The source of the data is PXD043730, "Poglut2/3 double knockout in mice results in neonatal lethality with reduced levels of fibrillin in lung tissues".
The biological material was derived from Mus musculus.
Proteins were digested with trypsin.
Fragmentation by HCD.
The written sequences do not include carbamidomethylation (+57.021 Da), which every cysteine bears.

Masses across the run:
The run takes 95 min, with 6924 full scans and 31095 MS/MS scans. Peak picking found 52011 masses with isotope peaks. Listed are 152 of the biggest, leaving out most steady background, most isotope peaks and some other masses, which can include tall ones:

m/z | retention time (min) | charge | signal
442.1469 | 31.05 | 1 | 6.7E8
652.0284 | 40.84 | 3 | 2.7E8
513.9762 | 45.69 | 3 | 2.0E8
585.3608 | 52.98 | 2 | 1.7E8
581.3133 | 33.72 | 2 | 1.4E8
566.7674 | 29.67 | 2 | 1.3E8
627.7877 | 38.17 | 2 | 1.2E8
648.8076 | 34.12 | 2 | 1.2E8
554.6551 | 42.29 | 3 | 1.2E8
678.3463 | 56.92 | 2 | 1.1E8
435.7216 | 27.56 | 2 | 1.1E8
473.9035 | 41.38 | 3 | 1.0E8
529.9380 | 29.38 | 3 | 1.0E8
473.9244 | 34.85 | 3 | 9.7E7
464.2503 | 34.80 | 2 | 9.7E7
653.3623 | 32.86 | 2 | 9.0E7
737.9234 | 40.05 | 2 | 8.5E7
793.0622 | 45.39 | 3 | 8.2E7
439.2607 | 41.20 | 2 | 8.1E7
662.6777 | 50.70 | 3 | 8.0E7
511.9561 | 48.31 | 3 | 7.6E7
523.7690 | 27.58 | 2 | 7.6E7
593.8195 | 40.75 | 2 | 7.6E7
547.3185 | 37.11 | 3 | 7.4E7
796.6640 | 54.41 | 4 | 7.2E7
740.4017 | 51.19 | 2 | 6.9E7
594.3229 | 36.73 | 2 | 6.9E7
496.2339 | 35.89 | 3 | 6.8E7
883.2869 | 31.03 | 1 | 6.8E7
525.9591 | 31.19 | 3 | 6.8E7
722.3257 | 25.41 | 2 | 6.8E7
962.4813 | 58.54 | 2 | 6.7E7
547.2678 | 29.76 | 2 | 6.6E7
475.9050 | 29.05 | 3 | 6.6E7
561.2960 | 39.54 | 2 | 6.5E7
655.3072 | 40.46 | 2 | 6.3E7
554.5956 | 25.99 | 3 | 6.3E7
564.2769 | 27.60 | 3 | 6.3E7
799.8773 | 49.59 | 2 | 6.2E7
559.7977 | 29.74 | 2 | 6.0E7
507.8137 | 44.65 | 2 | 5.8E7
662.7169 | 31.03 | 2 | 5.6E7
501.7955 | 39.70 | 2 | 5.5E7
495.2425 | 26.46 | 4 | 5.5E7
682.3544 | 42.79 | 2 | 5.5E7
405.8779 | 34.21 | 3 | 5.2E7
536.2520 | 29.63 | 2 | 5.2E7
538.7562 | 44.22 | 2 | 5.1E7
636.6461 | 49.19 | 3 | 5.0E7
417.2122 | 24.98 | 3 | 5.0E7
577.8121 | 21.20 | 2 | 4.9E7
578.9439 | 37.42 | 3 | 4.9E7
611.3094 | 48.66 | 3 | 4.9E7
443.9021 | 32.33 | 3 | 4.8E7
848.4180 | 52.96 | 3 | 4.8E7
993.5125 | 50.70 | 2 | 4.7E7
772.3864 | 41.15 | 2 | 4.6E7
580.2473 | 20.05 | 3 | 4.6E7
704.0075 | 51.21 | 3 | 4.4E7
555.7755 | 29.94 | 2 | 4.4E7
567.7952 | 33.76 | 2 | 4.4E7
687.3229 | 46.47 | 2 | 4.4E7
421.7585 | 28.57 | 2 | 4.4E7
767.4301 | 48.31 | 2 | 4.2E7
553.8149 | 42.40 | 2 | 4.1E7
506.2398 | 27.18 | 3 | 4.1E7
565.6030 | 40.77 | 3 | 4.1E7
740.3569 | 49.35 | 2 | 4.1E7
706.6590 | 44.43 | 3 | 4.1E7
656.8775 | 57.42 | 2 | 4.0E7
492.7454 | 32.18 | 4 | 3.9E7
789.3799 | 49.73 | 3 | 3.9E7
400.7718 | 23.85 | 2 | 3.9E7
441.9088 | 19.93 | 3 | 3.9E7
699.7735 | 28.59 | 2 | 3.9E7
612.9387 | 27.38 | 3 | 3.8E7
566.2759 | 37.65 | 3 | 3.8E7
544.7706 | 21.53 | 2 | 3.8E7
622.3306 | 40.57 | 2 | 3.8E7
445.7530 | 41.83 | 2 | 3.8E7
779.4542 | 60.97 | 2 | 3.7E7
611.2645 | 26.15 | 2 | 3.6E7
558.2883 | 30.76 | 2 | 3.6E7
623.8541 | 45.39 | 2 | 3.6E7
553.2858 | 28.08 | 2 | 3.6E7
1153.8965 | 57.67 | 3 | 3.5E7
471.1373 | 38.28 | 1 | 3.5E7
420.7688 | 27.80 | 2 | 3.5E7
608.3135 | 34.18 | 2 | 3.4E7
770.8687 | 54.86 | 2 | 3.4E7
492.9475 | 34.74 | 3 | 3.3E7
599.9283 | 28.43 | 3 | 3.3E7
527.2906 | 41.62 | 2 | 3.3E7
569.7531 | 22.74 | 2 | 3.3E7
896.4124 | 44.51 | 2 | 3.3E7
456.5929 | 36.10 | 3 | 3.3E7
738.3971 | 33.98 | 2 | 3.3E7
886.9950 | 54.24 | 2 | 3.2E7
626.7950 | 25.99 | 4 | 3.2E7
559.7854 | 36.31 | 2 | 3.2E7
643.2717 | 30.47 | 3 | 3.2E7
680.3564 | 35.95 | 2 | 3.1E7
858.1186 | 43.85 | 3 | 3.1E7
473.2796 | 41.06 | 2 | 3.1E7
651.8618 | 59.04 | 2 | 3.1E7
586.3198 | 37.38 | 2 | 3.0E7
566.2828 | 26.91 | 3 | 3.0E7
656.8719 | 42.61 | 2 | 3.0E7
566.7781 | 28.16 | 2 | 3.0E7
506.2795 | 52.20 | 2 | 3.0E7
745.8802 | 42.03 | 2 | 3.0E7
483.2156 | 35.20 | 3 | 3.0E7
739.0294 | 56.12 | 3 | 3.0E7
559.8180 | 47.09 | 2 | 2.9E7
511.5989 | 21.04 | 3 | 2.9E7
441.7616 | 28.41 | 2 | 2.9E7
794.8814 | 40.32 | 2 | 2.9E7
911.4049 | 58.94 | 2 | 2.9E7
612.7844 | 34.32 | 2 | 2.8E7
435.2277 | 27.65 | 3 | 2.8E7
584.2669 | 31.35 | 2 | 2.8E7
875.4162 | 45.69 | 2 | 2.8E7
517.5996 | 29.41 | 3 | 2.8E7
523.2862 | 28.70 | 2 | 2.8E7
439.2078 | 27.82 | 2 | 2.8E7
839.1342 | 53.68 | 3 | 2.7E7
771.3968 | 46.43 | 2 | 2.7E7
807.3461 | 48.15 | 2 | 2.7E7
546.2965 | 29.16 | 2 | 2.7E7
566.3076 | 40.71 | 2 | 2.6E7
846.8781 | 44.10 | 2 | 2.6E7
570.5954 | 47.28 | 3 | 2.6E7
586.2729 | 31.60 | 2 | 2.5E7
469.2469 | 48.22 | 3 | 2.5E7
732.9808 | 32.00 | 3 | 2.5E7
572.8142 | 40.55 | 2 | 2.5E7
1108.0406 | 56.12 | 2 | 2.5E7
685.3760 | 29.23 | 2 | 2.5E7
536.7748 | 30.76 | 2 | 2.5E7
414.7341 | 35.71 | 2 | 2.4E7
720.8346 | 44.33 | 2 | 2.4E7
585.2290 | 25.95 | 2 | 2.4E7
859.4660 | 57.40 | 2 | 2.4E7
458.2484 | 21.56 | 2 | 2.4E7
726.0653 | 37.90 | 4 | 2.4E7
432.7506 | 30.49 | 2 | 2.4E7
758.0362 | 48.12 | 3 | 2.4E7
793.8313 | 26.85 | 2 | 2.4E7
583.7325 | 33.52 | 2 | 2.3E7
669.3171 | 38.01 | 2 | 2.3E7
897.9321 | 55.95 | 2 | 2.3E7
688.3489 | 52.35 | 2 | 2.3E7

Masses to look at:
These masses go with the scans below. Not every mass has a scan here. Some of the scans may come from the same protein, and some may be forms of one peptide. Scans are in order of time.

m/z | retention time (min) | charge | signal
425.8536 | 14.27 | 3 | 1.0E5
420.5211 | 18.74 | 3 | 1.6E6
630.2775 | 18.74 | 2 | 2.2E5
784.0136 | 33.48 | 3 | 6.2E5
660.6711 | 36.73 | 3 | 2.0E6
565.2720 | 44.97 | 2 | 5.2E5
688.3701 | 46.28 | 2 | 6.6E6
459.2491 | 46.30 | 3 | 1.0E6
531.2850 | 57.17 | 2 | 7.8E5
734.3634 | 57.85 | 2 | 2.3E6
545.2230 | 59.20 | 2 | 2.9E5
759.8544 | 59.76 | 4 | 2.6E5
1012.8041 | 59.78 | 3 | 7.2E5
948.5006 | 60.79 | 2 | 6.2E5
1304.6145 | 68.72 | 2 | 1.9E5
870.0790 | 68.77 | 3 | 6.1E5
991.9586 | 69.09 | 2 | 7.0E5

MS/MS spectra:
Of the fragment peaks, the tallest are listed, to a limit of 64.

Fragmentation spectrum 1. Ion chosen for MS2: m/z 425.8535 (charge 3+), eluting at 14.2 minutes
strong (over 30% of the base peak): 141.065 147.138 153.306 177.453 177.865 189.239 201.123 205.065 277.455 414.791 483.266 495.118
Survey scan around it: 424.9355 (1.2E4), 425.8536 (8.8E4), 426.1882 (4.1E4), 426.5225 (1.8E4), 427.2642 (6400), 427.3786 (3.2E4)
Assignment: GM[Oxidation]EVCAEAHQK
Certainty: low
Source protein: C-C motif chemokine 7 (Ccl7, Q03366), if the peptide is right
Interpreted peaks: 141.065: b2-CH4SO, 205.065: b2, 483.266: y4

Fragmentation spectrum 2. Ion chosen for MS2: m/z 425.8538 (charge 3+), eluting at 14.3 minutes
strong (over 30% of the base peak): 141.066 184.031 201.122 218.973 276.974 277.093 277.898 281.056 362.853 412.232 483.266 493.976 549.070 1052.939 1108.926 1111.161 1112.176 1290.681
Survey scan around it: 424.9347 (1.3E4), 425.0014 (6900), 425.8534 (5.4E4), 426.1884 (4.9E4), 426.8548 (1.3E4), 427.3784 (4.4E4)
Assignment: GM[Oxidation]EVCAEAHQK
Certainty: low
Source protein: C-C motif chemokine 7 (Ccl7, Q03366), if the peptide is right
Interpreted peaks: 141.066: b2-CH4SO, 412.232: y3, 483.266: y4

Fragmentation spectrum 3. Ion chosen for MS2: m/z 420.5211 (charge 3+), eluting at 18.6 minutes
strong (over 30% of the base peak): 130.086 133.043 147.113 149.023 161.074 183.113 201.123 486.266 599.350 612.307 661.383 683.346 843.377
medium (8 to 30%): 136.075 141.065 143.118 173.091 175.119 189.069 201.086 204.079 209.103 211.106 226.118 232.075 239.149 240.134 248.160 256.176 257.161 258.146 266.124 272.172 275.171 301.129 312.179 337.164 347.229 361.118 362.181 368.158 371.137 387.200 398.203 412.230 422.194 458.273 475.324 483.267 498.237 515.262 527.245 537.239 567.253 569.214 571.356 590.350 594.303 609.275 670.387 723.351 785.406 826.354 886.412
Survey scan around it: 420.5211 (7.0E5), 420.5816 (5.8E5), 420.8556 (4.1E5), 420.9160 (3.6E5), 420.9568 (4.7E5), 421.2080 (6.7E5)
Assignment: GMEVCAEAHQK
Certainty: high
Source protein: C-C motif chemokine 7 (Ccl7, Q03366)
Interpreted peaks: 130.086: y1-NH3, 133.043: Imm-C(cam), 147.113: y1, 161.074: a2, 189.069: b2, 257.161: y2-H2O, 258.146: y2-NH3, 275.171: y2, 337.164: internal-AHQ, 361.118: internal-CAE, 412.230: y3, 422.194: y7++, 483.267: y4, 527.245: y9-H2O++, 594.303: y5-H2O, 612.307: y5, 683.346: y6, 826.354: y7-NH3, 843.377: y7

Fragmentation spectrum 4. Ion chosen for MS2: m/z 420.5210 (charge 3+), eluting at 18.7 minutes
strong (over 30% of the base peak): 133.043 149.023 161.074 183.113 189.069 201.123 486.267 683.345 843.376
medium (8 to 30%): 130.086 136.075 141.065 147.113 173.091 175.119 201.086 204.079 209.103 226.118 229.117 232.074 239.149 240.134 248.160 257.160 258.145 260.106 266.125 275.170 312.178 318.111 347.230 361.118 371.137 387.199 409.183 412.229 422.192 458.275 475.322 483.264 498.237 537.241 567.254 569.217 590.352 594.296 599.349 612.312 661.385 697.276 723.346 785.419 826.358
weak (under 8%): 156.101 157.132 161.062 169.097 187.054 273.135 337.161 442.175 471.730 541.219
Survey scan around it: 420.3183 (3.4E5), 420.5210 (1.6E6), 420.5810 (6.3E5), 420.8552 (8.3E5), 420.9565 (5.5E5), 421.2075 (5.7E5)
Same precursor as scan 3 and at about the same time. The peaks in common include scan 3's y1, y2, y3, y4, y5, y6, y7 and y7++.
Assignment: GMEVCAEAHQK
Certainty: high
Source protein: C-C motif chemokine 7 (Ccl7, Q03366)
Interpreted peaks: 130.086: y1-NH3, 133.043: Imm-C(cam), 147.113: y1, 161.074: a2, 189.069: b2, 257.160: y2-H2O, 258.145: y2-NH3, 275.170: y2, 318.111: b3, 337.161: internal-AHQ, 361.118: internal-CAE, 409.183: internal-AEAH, 412.229: y3, 422.192: y7++, 471.730: y8++, 483.264: y4, 594.296: y5-H2O, 612.312: y5, 683.345: y6, 843.376: y7

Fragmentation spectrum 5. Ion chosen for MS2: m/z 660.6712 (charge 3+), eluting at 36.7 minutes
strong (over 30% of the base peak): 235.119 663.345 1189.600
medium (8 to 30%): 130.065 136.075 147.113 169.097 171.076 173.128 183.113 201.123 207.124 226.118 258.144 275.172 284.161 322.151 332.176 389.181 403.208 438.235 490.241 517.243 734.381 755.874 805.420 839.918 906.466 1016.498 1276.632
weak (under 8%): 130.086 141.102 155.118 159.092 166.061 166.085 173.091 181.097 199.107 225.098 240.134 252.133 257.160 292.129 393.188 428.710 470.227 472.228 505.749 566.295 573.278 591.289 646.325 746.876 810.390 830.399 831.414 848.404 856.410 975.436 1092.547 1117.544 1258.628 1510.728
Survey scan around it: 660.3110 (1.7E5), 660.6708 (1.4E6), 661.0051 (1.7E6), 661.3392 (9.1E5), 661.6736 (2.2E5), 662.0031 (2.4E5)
Assignment: ISTPAPHSPWTAAPQYQK
Certainty: high
Source protein: N-acetylglucosamine-6-sulfatase (Gns, Q8BFR4)
Interpreted peaks: 130.086: y1-NH3, 136.075: Imm-Y, 141.102: internal-PA-CO, 147.113: y1, 159.092: Imm-W, 169.097: internal-PA, 173.091: internal-TA, 173.128: a2, 181.097: internal-TP-H2O, 183.113: b2-H2O, 199.107: internal-TP, 201.123: b2, 207.124: internal-PH-CO, 225.098: internal-HS, 226.118: internal-PQ, 235.119: internal-PH, 240.134: internal-AAP, 257.160: y2-H2O, 258.144: y2-NH3, 275.172: y2, 284.161: b3-H2O, 292.129: internal-QY, 322.151: internal-PHS, 332.176: y5++, 389.181: internal-PQY, 393.188: internal-APHS, 403.208: internal-PAPH, 438.235: y3, 490.241: internal-PAPHS, 517.243: internal-PQYQ, 566.295: y4, 646.325: y5-NH3, 663.345: y5, 734.381: y6, 746.876: y13-H2O++, 755.874: y13++, 805.420: y7, 831.414: y15-NH3++, 839.918: y15++, 906.466: y8, 1092.547: y9, 1189.600: y10, 1258.628: y11-H2O, 1276.632: y11

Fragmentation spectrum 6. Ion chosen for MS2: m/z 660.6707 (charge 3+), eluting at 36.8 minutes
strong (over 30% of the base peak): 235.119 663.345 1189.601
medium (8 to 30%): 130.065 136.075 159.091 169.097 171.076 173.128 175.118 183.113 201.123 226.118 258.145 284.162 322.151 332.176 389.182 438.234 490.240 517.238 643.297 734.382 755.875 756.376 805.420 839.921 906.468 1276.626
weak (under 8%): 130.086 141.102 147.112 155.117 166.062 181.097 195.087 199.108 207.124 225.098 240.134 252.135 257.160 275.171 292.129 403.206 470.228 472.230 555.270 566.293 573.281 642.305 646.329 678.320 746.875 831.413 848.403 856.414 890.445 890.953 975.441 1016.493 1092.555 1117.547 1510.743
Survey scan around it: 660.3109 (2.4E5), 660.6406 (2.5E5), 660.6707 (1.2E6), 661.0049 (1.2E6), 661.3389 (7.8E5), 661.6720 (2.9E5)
Same precursor as scan 5 and at about the same time. Recurring here: that scan's y6, y7, y8, y9, y10, y11, y13++ and y15++.
Assignment: ISTPAPHSPWTAAPQYQK
Certainty: high
Source protein: N-acetylglucosamine-6-sulfatase (Gns, Q8BFR4)
Interpreted peaks: 130.086: y1-NH3, 136.075: Imm-Y, 141.102: internal-PA-CO, 147.112: y1, 159.091: Imm-W, 169.097: internal-PA, 173.128: a2, 181.097: internal-TP-H2O, 183.113: b2-H2O, 199.108: internal-TP, 201.123: b2, 207.124: internal-PH-CO, 225.098: internal-HS, 226.118: internal-PQ, 235.119: internal-PH, 240.134: internal-AAP, 257.160: y2-H2O, 258.145: y2-NH3, 275.171: y2, 284.162: b3-H2O, 292.129: internal-QY, 322.151: internal-PHS, 332.176: y5++, 389.182: internal-PQY, 403.206: internal-PAPH, 438.234: y3, 490.240: internal-PAPHS, 517.238: internal-PQYQ, 566.293: y4, 663.345: y5, 734.382: y6, 746.875: y13-H2O++, 755.875: y13++, 756.376: y13++ iso1, 805.420: y7, 831.413: y15-NH3++, 839.921: y15++, 890.445: y16++, 890.953: y16++ iso1, 906.468: y8, 1092.555: y9, 1189.601: y10, 1276.626: y11, 1510.743: y13

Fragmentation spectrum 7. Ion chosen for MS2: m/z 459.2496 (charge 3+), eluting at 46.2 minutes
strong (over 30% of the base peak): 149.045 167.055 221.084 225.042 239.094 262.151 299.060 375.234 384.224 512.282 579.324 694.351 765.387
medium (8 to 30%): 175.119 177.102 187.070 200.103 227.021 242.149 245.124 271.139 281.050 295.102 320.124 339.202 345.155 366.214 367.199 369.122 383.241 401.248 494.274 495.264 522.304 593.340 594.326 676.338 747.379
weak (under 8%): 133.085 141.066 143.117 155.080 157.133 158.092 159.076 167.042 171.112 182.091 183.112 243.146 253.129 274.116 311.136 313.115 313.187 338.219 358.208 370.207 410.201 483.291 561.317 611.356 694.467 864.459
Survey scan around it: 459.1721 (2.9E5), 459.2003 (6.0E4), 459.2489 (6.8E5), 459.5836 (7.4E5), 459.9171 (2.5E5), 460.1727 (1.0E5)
Assignment: QAALQVADGFISR
Certainty: high
Source protein: Macrophage-capping protein (Capg, Q99LB4)
Interpreted peaks: 143.117: internal-VA-CO, 158.092: y1-NH3, 159.076: internal-AD-CO, 171.112: internal-VA, 175.119: y1, 182.091: b2-H2O, 187.070: internal-AD, 200.103: b2, 242.149: internal-LQ, 243.146: a3, 245.124: y2-NH3, 253.129: b3-H2O, 262.151: y2, 271.139: b3, 313.187: internal-ALQ, 320.124: internal-DGF, 358.208: y3-NH3, 366.214: b4-H2O, 367.199: b4-NH3, 375.234: y3, 384.224: b4, 494.274: b5-H2O, 512.282: b5, 522.304: y4, 561.317: y5-H2O, 579.324: y5, 593.340: b6-H2O, 594.326: b6-NH3, 611.356: b6, 676.338: y6-H2O, 694.351: y6, 747.379: y7-H2O, 765.387: y7, 864.459: y8

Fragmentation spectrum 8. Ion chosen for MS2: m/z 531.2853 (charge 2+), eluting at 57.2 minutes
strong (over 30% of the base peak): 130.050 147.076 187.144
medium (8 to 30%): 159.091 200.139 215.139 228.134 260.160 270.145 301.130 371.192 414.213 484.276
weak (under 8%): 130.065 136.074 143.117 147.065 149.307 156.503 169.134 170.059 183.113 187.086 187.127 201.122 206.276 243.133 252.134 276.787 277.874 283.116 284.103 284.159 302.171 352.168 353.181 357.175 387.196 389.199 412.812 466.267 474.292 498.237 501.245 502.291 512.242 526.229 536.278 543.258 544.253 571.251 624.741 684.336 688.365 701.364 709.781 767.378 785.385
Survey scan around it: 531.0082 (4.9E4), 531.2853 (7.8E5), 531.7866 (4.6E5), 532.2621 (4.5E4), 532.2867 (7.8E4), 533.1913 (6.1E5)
Assignment: TLSSLWNLQ
Certainty: high
Source protein: N-acetylglucosamine-6-sulfatase (Gns, Q8BFR4)
Interpreted peaks: 130.050: y1-NH3, 147.076: y1, 159.091: Imm-W, 183.113: internal-LS-H2O, 187.144: a2, 200.139: internal-NL-CO, 201.122: internal-LS, 215.139: b2, 228.134: internal-NL, 243.133: y2-NH3, 260.160: y2, 284.159: b3-H2O, 301.130: internal-WN, 302.171: b3, 357.175: y3-NH3, 371.192: b4-H2O, 389.199: b4, 414.213: internal-LWN, 474.292: a5, 484.276: b5-H2O, 501.245: internal-SLWN, 502.291: b5, 543.258: y4-NH3, 688.365: b6, 785.385: b7-NH3

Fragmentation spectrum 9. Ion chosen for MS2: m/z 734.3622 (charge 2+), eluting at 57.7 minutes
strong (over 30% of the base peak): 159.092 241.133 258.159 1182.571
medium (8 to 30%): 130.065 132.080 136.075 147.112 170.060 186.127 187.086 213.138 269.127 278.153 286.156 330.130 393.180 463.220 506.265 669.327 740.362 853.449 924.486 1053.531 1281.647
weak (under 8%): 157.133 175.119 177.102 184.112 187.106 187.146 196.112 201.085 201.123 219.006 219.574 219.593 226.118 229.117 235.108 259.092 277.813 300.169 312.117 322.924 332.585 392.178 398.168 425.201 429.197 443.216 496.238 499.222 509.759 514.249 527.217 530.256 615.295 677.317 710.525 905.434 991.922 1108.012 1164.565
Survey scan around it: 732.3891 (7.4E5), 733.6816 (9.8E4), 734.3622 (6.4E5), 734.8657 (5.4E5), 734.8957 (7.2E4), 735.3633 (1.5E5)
Assignment: WVEEAIAYLDMK
Certainty: high
Source protein: C-C motif chemokine 7 (Ccl7, Q03366)
Interpreted peaks: 136.075: Imm-Y, 147.112: y1, 159.092: Imm-W, 201.123: internal-VE-CO, 229.117: internal-VE, 235.108: internal-AY, 258.159: a2, 259.092: internal-EE, 278.153: y2, 286.156: b2, 312.117: internal-EEA-H2O, 330.130: internal-EEA, 393.180: y3, 429.197: internal-VEEA, 443.216: internal-EEAI, 463.220: internal-AYLD, 506.265: y4, 669.327: y5, 740.362: y6, 853.449: y7, 924.486: y8, 1053.531: y9, 1164.565: y10-H2O, 1182.571: y10, 1281.647: y11

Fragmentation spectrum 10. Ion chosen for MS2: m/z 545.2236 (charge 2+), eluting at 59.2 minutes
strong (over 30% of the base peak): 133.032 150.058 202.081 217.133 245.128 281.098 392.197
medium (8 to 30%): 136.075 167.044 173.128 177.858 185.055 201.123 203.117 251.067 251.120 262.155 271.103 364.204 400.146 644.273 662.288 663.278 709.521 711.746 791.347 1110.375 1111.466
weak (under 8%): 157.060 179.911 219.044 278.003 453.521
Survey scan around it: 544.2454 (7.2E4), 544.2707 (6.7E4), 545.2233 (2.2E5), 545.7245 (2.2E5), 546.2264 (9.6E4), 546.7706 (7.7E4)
Assignment: SNSEPFFMM
Certainty: high
Source protein: N-acetylglucosamine-6-sulfatase (Gns, Q8BFR4)
Interpreted peaks: 150.058: y1, 185.055: b2-NH3, 202.081: b2, 271.103: b3-H2O, 281.098: y2, 392.197: internal-PFF, 400.146: b4-H2O, 644.273: b6-H2O, 662.288: b6, 791.347: b7-H2O

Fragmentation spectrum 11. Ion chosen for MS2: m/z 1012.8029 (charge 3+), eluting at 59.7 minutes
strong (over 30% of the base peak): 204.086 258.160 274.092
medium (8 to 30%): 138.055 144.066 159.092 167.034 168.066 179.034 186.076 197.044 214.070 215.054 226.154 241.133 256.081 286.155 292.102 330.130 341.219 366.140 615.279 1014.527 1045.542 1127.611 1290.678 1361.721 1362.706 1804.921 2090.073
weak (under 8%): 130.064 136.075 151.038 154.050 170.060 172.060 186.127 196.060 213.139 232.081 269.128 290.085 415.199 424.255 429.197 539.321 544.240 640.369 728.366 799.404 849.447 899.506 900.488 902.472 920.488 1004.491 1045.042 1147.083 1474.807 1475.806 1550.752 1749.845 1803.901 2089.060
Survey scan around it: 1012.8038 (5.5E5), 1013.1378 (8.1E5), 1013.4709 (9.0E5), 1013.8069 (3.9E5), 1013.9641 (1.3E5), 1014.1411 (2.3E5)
Assignment: WVEEAIAYLDMKTPTPKP with O-linked sugar of composition HexNAc1Hex1NeuAc2 (+947.323 Da); the site is not settled
Certainty: fairly high
Source protein: C-C motif chemokine 7 (Ccl7, Q03366)
Interpreted peaks: 136.075: Imm-Y, 138.055: HexNAc fragment, 144.066: HexNAc fragment, 159.092: Imm-W, 168.066: HexNAc-2H2O, 186.076: HexNAc-H2O, 204.086: HexNAc, 226.154: y2-H2O, 258.160: a2, 274.092: NeuAc-H2O, 286.155: b2, 292.102: NeuAc, 330.130: internal-EEA, 341.219: y3, 366.140: HexHexNAc, 415.199: b3, 424.255: y4-H2O, 429.197: internal-VEEA, 539.321: y5, 544.240: b4, 615.279: b5, 640.369: y6, 728.366: b6, 799.404: b7, 899.506: y8, 902.472: y16++, 1014.527: y9, 1045.042: Y0++, 1127.611: y10, 1290.678: y11, 1361.721: y12, 1474.807: y13, 1475.806: y13 iso1, 1550.752: b13, 1803.901: y16, 2089.060: Y0, 2090.073: Y0 iso1

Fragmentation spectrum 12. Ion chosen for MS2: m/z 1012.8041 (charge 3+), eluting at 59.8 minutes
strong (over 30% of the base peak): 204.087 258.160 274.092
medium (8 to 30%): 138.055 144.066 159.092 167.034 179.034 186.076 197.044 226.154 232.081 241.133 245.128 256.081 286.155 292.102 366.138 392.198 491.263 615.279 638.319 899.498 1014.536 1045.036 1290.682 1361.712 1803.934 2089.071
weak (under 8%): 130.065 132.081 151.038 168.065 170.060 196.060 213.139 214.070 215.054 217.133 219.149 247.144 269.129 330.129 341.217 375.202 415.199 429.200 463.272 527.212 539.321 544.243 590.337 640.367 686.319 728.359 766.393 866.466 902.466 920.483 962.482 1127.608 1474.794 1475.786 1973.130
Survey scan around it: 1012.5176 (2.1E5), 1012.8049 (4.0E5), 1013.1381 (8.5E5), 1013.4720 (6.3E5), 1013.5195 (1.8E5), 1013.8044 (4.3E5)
Assignment: WVEEAIAYLDMKTPTPKP with O-linked sugar of composition HexNAc1Hex1NeuAc2 (+947.323 Da) (unlocalised)
Certainty: fairly high
Source protein: C-C motif chemokine 7 (Ccl7, Q03366)
Interpreted peaks: 138.055: HexNAc fragment, 144.066: HexNAc fragment, 159.092: Imm-W, 168.065: HexNAc-2H2O, 186.076: HexNAc-H2O, 204.087: HexNAc, 226.154: y2-H2O, 258.160: a2, 274.092: NeuAc-H2O, 286.155: b2, 292.102: NeuAc, 330.129: internal-EEA, 341.217: y3, 366.138: HexHexNAc, 415.199: b3, 429.200: internal-VEEA, 539.321: y5, 544.243: b4, 615.279: b5, 640.367: y6, 728.359: b6, 899.498: y8, 902.466: y16++, 1014.536: y9, 1045.036: Y0++, 1127.608: y10, 1290.682: y11, 1361.712: y12, 1474.794: y13, 1475.786: y13 iso1, 1803.934: y16, 2089.071: Y0

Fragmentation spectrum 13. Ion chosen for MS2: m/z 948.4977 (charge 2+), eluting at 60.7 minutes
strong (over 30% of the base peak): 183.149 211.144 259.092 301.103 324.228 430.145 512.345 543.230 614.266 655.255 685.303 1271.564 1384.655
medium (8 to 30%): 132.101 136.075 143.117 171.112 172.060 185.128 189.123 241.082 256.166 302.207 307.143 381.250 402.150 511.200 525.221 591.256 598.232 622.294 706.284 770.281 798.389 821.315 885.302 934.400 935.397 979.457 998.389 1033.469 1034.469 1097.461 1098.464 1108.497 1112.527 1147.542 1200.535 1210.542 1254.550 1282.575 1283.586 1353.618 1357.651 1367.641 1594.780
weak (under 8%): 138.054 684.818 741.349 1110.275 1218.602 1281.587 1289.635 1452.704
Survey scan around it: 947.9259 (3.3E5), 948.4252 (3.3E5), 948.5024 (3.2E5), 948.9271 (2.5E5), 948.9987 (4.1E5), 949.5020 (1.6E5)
Assignment: IANDNSLNHEYLPILGL
Certainty: high
Source protein: Aspartate aminotransferase, cytoplasmic (Got1, P05201)
Interpreted peaks: 132.101: y1, 136.075: Imm-Y, 171.112: y2-H2O, 185.128: b2, 189.123: y2, 302.207: y3, 324.228: internal-LPI, 381.250: internal-PILG, 512.345: y5, 741.349: b13++, 979.457: b9, 1108.497: b10, 1254.550: b11-NH3, 1271.564: b11, 1384.655: b12, 1594.780: b14

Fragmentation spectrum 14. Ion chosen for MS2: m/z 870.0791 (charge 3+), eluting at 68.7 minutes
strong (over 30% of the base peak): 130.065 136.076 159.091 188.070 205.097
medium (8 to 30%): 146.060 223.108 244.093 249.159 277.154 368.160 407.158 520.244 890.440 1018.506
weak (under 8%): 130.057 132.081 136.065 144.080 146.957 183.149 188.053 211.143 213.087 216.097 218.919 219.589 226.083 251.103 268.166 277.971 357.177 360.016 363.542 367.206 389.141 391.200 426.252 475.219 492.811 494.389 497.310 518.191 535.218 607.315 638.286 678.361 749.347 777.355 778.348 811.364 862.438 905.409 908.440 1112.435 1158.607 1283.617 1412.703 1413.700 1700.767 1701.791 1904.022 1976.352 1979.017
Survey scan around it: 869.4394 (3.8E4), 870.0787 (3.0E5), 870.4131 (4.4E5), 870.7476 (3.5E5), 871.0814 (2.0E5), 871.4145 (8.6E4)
Assignment: YLNEYGAPDAGGLEHIPLGWSYW
Certainty: fairly high
Source protein: N-acetylglucosamine-6-sulfatase (Gns, Q8BFR4)
Interpreted peaks: 136.076: Imm-Y, 159.091: Imm-W, 183.149: internal-IP-CO, 205.097: y1, 211.143: internal-IP, 213.087: internal-PD, 216.097: internal-NE-CO, 223.108: internal-SY-CO, 226.083: internal-NE-H2O, 244.093: internal-NE, 249.159: a2, 251.103: internal-SY, 268.166: internal-PLG, 277.154: b2, 357.177: internal-LNE, 368.160: y2, 391.200: b3, 407.158: internal-NEY, 520.244: b4, 811.364: b7, 890.440: y16-H2O++, 908.440: y7, 1700.767: b16

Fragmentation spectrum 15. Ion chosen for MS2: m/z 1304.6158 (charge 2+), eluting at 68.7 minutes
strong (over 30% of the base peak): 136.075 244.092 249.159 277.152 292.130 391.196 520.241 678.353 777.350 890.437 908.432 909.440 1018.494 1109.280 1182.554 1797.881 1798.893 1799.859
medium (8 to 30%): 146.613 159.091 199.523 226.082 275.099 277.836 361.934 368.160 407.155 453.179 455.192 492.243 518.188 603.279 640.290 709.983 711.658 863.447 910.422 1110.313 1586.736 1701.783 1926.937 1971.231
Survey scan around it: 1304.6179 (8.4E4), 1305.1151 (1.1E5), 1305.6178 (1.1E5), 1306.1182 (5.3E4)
The same neutral mass as scan 14, at another charge and at about the same time. The peaks in common include that scan's b2, b3, b4 and y2.
Assignment: YLNEYGAPDAGGLEHIPLGWSYW
Certainty: fairly high
Source protein: N-acetylglucosamine-6-sulfatase (Gns, Q8BFR4)
Interpreted peaks: 136.075: Imm-Y, 159.091: Imm-W, 244.092: internal-DAG, 249.159: a2, 277.152: b2, 292.130: internal-YGA, 368.160: y2, 391.196: b3, 407.155: internal-NEY, 455.192: y3, 492.243: a4, 520.241: b4, 1797.881: y16, 1798.893: y16 iso1

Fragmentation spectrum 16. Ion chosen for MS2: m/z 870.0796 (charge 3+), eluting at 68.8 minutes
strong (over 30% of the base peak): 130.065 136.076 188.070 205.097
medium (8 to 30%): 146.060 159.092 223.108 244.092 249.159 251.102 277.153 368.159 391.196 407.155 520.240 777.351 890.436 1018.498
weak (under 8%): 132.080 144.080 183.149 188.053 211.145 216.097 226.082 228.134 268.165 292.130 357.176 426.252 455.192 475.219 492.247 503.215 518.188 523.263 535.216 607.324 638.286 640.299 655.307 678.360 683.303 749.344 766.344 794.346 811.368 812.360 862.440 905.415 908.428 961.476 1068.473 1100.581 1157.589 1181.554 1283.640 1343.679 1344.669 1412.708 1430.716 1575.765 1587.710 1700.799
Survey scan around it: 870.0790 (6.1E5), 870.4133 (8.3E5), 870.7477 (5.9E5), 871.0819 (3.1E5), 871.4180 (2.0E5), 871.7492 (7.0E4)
The same neutral mass as scan 15, in a different charge state and at about the same time. Shared peaks include that scan's b2, b3, b4, y2 and y3.
Assignment: YLNEYGAPDAGGLEHIPLGWSYW
Certainty: high
Source protein: N-acetylglucosamine-6-sulfatase (Gns, Q8BFR4)
Interpreted peaks: 136.076: Imm-Y, 159.092: Imm-W, 183.149: internal-IP-CO, 205.097: y1, 211.145: internal-IP, 216.097: internal-NE-CO, 223.108: internal-SY-CO, 226.082: internal-NE-H2O, 228.134: internal-LN, 244.092: internal-NE, 249.159: a2, 251.102: internal-SY, 268.165: internal-PLG, 277.153: b2, 292.130: internal-YGA, 357.176: internal-LNE, 368.159: y2, 391.196: b3, 407.155: internal-NEY, 455.192: y3, 492.247: a4, 503.215: b4-NH3, 520.240: b4, 655.307: a5, 683.303: b5, 794.346: b15++, 811.368: b7, 890.436: y7-H2O, 908.428: b8, 1587.710: b15, 1700.799: b16

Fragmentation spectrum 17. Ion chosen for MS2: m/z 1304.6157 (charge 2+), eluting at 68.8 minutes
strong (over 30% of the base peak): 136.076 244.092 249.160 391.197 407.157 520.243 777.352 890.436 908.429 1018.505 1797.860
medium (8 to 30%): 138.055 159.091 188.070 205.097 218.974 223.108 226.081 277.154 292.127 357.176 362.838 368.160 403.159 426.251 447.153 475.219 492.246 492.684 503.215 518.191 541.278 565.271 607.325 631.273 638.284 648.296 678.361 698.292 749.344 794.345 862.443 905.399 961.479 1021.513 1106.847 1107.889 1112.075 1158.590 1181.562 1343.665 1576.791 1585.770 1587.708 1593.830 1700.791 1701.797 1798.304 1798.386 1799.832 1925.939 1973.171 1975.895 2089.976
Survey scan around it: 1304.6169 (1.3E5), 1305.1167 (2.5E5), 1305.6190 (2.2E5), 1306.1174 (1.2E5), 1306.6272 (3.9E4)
The same neutral mass as scan 16, in a different charge state and at about the same time. Recurring here: that scan's b2, b3, b4, b15, b16, y1 and y2.
Assignment: YLNEYGAPDAGGLEHIPLGWSYW
Certainty: high
Source protein: N-acetylglucosamine-6-sulfatase (Gns, Q8BFR4)
Interpreted peaks: 136.076: Imm-Y, 159.091: Imm-W, 205.097: y1, 226.081: internal-NE-H2O, 244.092: internal-NE, 249.160: a2, 277.154: b2, 292.127: internal-YGA, 357.176: internal-LNE, 368.160: y2, 391.197: b3, 407.157: internal-NEY, 492.246: a4, 503.215: b4-NH3, 520.243: b4, 541.278: internal-PLGWS, 698.292: y5, 1021.513: y8, 1585.770: y14, 1587.708: b15, 1700.791: b16, 1701.797: b16 iso1, 1797.860: b17, 1925.939: y18

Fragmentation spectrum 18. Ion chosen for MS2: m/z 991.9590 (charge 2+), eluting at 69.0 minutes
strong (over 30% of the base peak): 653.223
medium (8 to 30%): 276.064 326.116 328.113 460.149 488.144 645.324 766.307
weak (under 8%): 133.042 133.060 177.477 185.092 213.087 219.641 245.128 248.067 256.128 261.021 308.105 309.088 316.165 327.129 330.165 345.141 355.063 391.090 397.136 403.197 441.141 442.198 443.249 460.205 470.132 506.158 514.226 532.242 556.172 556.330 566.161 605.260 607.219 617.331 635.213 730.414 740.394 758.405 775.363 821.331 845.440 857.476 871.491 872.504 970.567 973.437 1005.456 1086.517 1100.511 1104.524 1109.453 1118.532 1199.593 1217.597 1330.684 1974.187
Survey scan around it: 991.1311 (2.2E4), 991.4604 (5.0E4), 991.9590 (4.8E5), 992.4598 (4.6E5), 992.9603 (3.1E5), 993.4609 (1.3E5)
Assignment: VADSSPFASELLIPDDCF
Certainty: fairly high
Source protein: Macrophage-capping protein (Capg, Q99LB4)
Interpreted peaks: 133.042: Imm-C(cam), 185.092: internal-SP, 213.087: internal-PD, 245.128: internal-PF, 248.067: internal-DC-CO, 276.064: internal-DC, 308.105: y2-H2O, 316.165: internal-PFA, 326.116: y2, 328.113: internal-PDD, 330.165: internal-SEL, 391.090: internal-DDC, 403.197: internal-SPFA, 441.141: y3, 442.198: b5-H2O, 443.249: internal-SELL, 460.205: b5, 488.144: internal-PDDC, 532.242: internal-PFASE, 556.172: y4, 635.213: y5-H2O, 645.324: internal-PFASEL, 653.223: y5, 766.307: y6, 775.363: b8, 973.437: b10-H2O, 1086.517: b11-H2O, 1104.524: b11, 1199.593: b12-H2O, 1217.597: b12, 1330.684: b13

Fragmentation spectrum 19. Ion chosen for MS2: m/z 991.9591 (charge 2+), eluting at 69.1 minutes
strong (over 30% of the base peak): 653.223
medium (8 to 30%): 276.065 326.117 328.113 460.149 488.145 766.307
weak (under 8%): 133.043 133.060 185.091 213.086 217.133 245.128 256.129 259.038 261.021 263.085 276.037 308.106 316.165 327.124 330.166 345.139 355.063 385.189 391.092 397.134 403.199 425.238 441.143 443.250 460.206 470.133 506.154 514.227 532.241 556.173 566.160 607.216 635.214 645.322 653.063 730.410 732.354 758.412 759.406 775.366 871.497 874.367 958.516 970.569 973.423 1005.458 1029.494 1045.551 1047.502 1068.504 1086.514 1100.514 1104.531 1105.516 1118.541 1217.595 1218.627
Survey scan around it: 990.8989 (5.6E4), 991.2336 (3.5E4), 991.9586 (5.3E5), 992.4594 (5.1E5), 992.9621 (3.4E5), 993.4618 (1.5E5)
The same precursor as scan 18 and at about the same time. The peaks in common include that scan's b8, b11, b12, y2, y3, y4, y5 and y6.
Assignment: VADSSPFASELLIPDDCF
Certainty: fairly high
Source protein: Macrophage-capping protein (Capg, Q99LB4)
Interpreted peaks: 133.043: Imm-C(cam), 185.091: internal-SP, 213.086: internal-PD, 217.133: internal-PF-CO, 245.128: internal-PF, 276.065: internal-DC, 308.106: y2-H2O, 316.165: internal-PFA, 326.117: y2, 328.113: internal-PDD, 330.166: internal-SEL, 391.092: internal-DDC, 403.199: internal-SPFA, 441.143: y3, 443.250: internal-SELL, 460.206: b5, 488.145: internal-PDDC, 532.241: internal-PFASE, 556.173: y4, 635.214: y5-H2O, 645.322: internal-PFASEL, 653.223: y5, 766.307: y6, 775.366: b8, 973.423: b10-H2O, 1086.514: b11-H2O, 1104.531: b11, 1217.595: b12

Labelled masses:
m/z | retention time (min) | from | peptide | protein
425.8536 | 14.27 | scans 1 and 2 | GM[Oxidation]EVCAEAHQK (uncertain) | Ccl7, if the peptide is right
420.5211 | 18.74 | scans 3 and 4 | GMEVCAEAHQK | Ccl7
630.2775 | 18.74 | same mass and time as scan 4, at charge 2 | GMEVCAEAHQK | Ccl7
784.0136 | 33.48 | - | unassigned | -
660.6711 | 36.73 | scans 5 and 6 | ISTPAPHSPWTAAPQYQK | Gns
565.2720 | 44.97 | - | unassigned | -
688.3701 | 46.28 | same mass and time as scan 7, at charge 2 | QAALQVADGFISR | Capg
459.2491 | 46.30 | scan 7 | QAALQVADGFISR | Capg
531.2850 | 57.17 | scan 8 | TLSSLWNLQ | Gns
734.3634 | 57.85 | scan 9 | WVEEAIAYLDMK | Ccl7
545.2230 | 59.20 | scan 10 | SNSEPFFMM | Gns
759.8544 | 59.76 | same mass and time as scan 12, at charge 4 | WVEEAIAYLDMKTPTPKP and O-linked sugar of composition HexNAc1Hex1NeuAc2 (+947.323 Da), position not fixed by the fragments | Ccl7
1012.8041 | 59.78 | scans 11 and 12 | WVEEAIAYLDMKTPTPKP with O-linked sugar of composition HexNAc1Hex1NeuAc2 (+947.323 Da) (unlocalised) | Ccl7
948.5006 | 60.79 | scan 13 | IANDNSLNHEYLPILGL | Got1
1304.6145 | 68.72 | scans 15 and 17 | YLNEYGAPDAGGLEHIPLGWSYW | Gns
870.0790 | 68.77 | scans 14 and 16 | YLNEYGAPDAGGLEHIPLGWSYW | Gns
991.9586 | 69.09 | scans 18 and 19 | VADSSPFASELLIPDDCF | Capg

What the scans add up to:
- Scans 3, 4, 9, 11 and 12: 3 peptides of C-C motif chemokine 7 (Ccl7, Q03366). These scans cover residues 69-97 of its 97 residues. Scans 1 and 2 may belong here too.
- Scans 5, 6, 8, 10, 14, 15, 16 and 17: 4 peptides of N-acetylglucosamine-6-sulfatase (Gns, Q8BFR4). These scans cover residues 142-164, 212-238 and 449-457 of its 544 residues.
- Scans 7, 18 and 19: 2 peptides of Macrophage-capping protein (Capg, Q99LB4). These scans cover residues 267-284 and 308-320 of its 349 residues.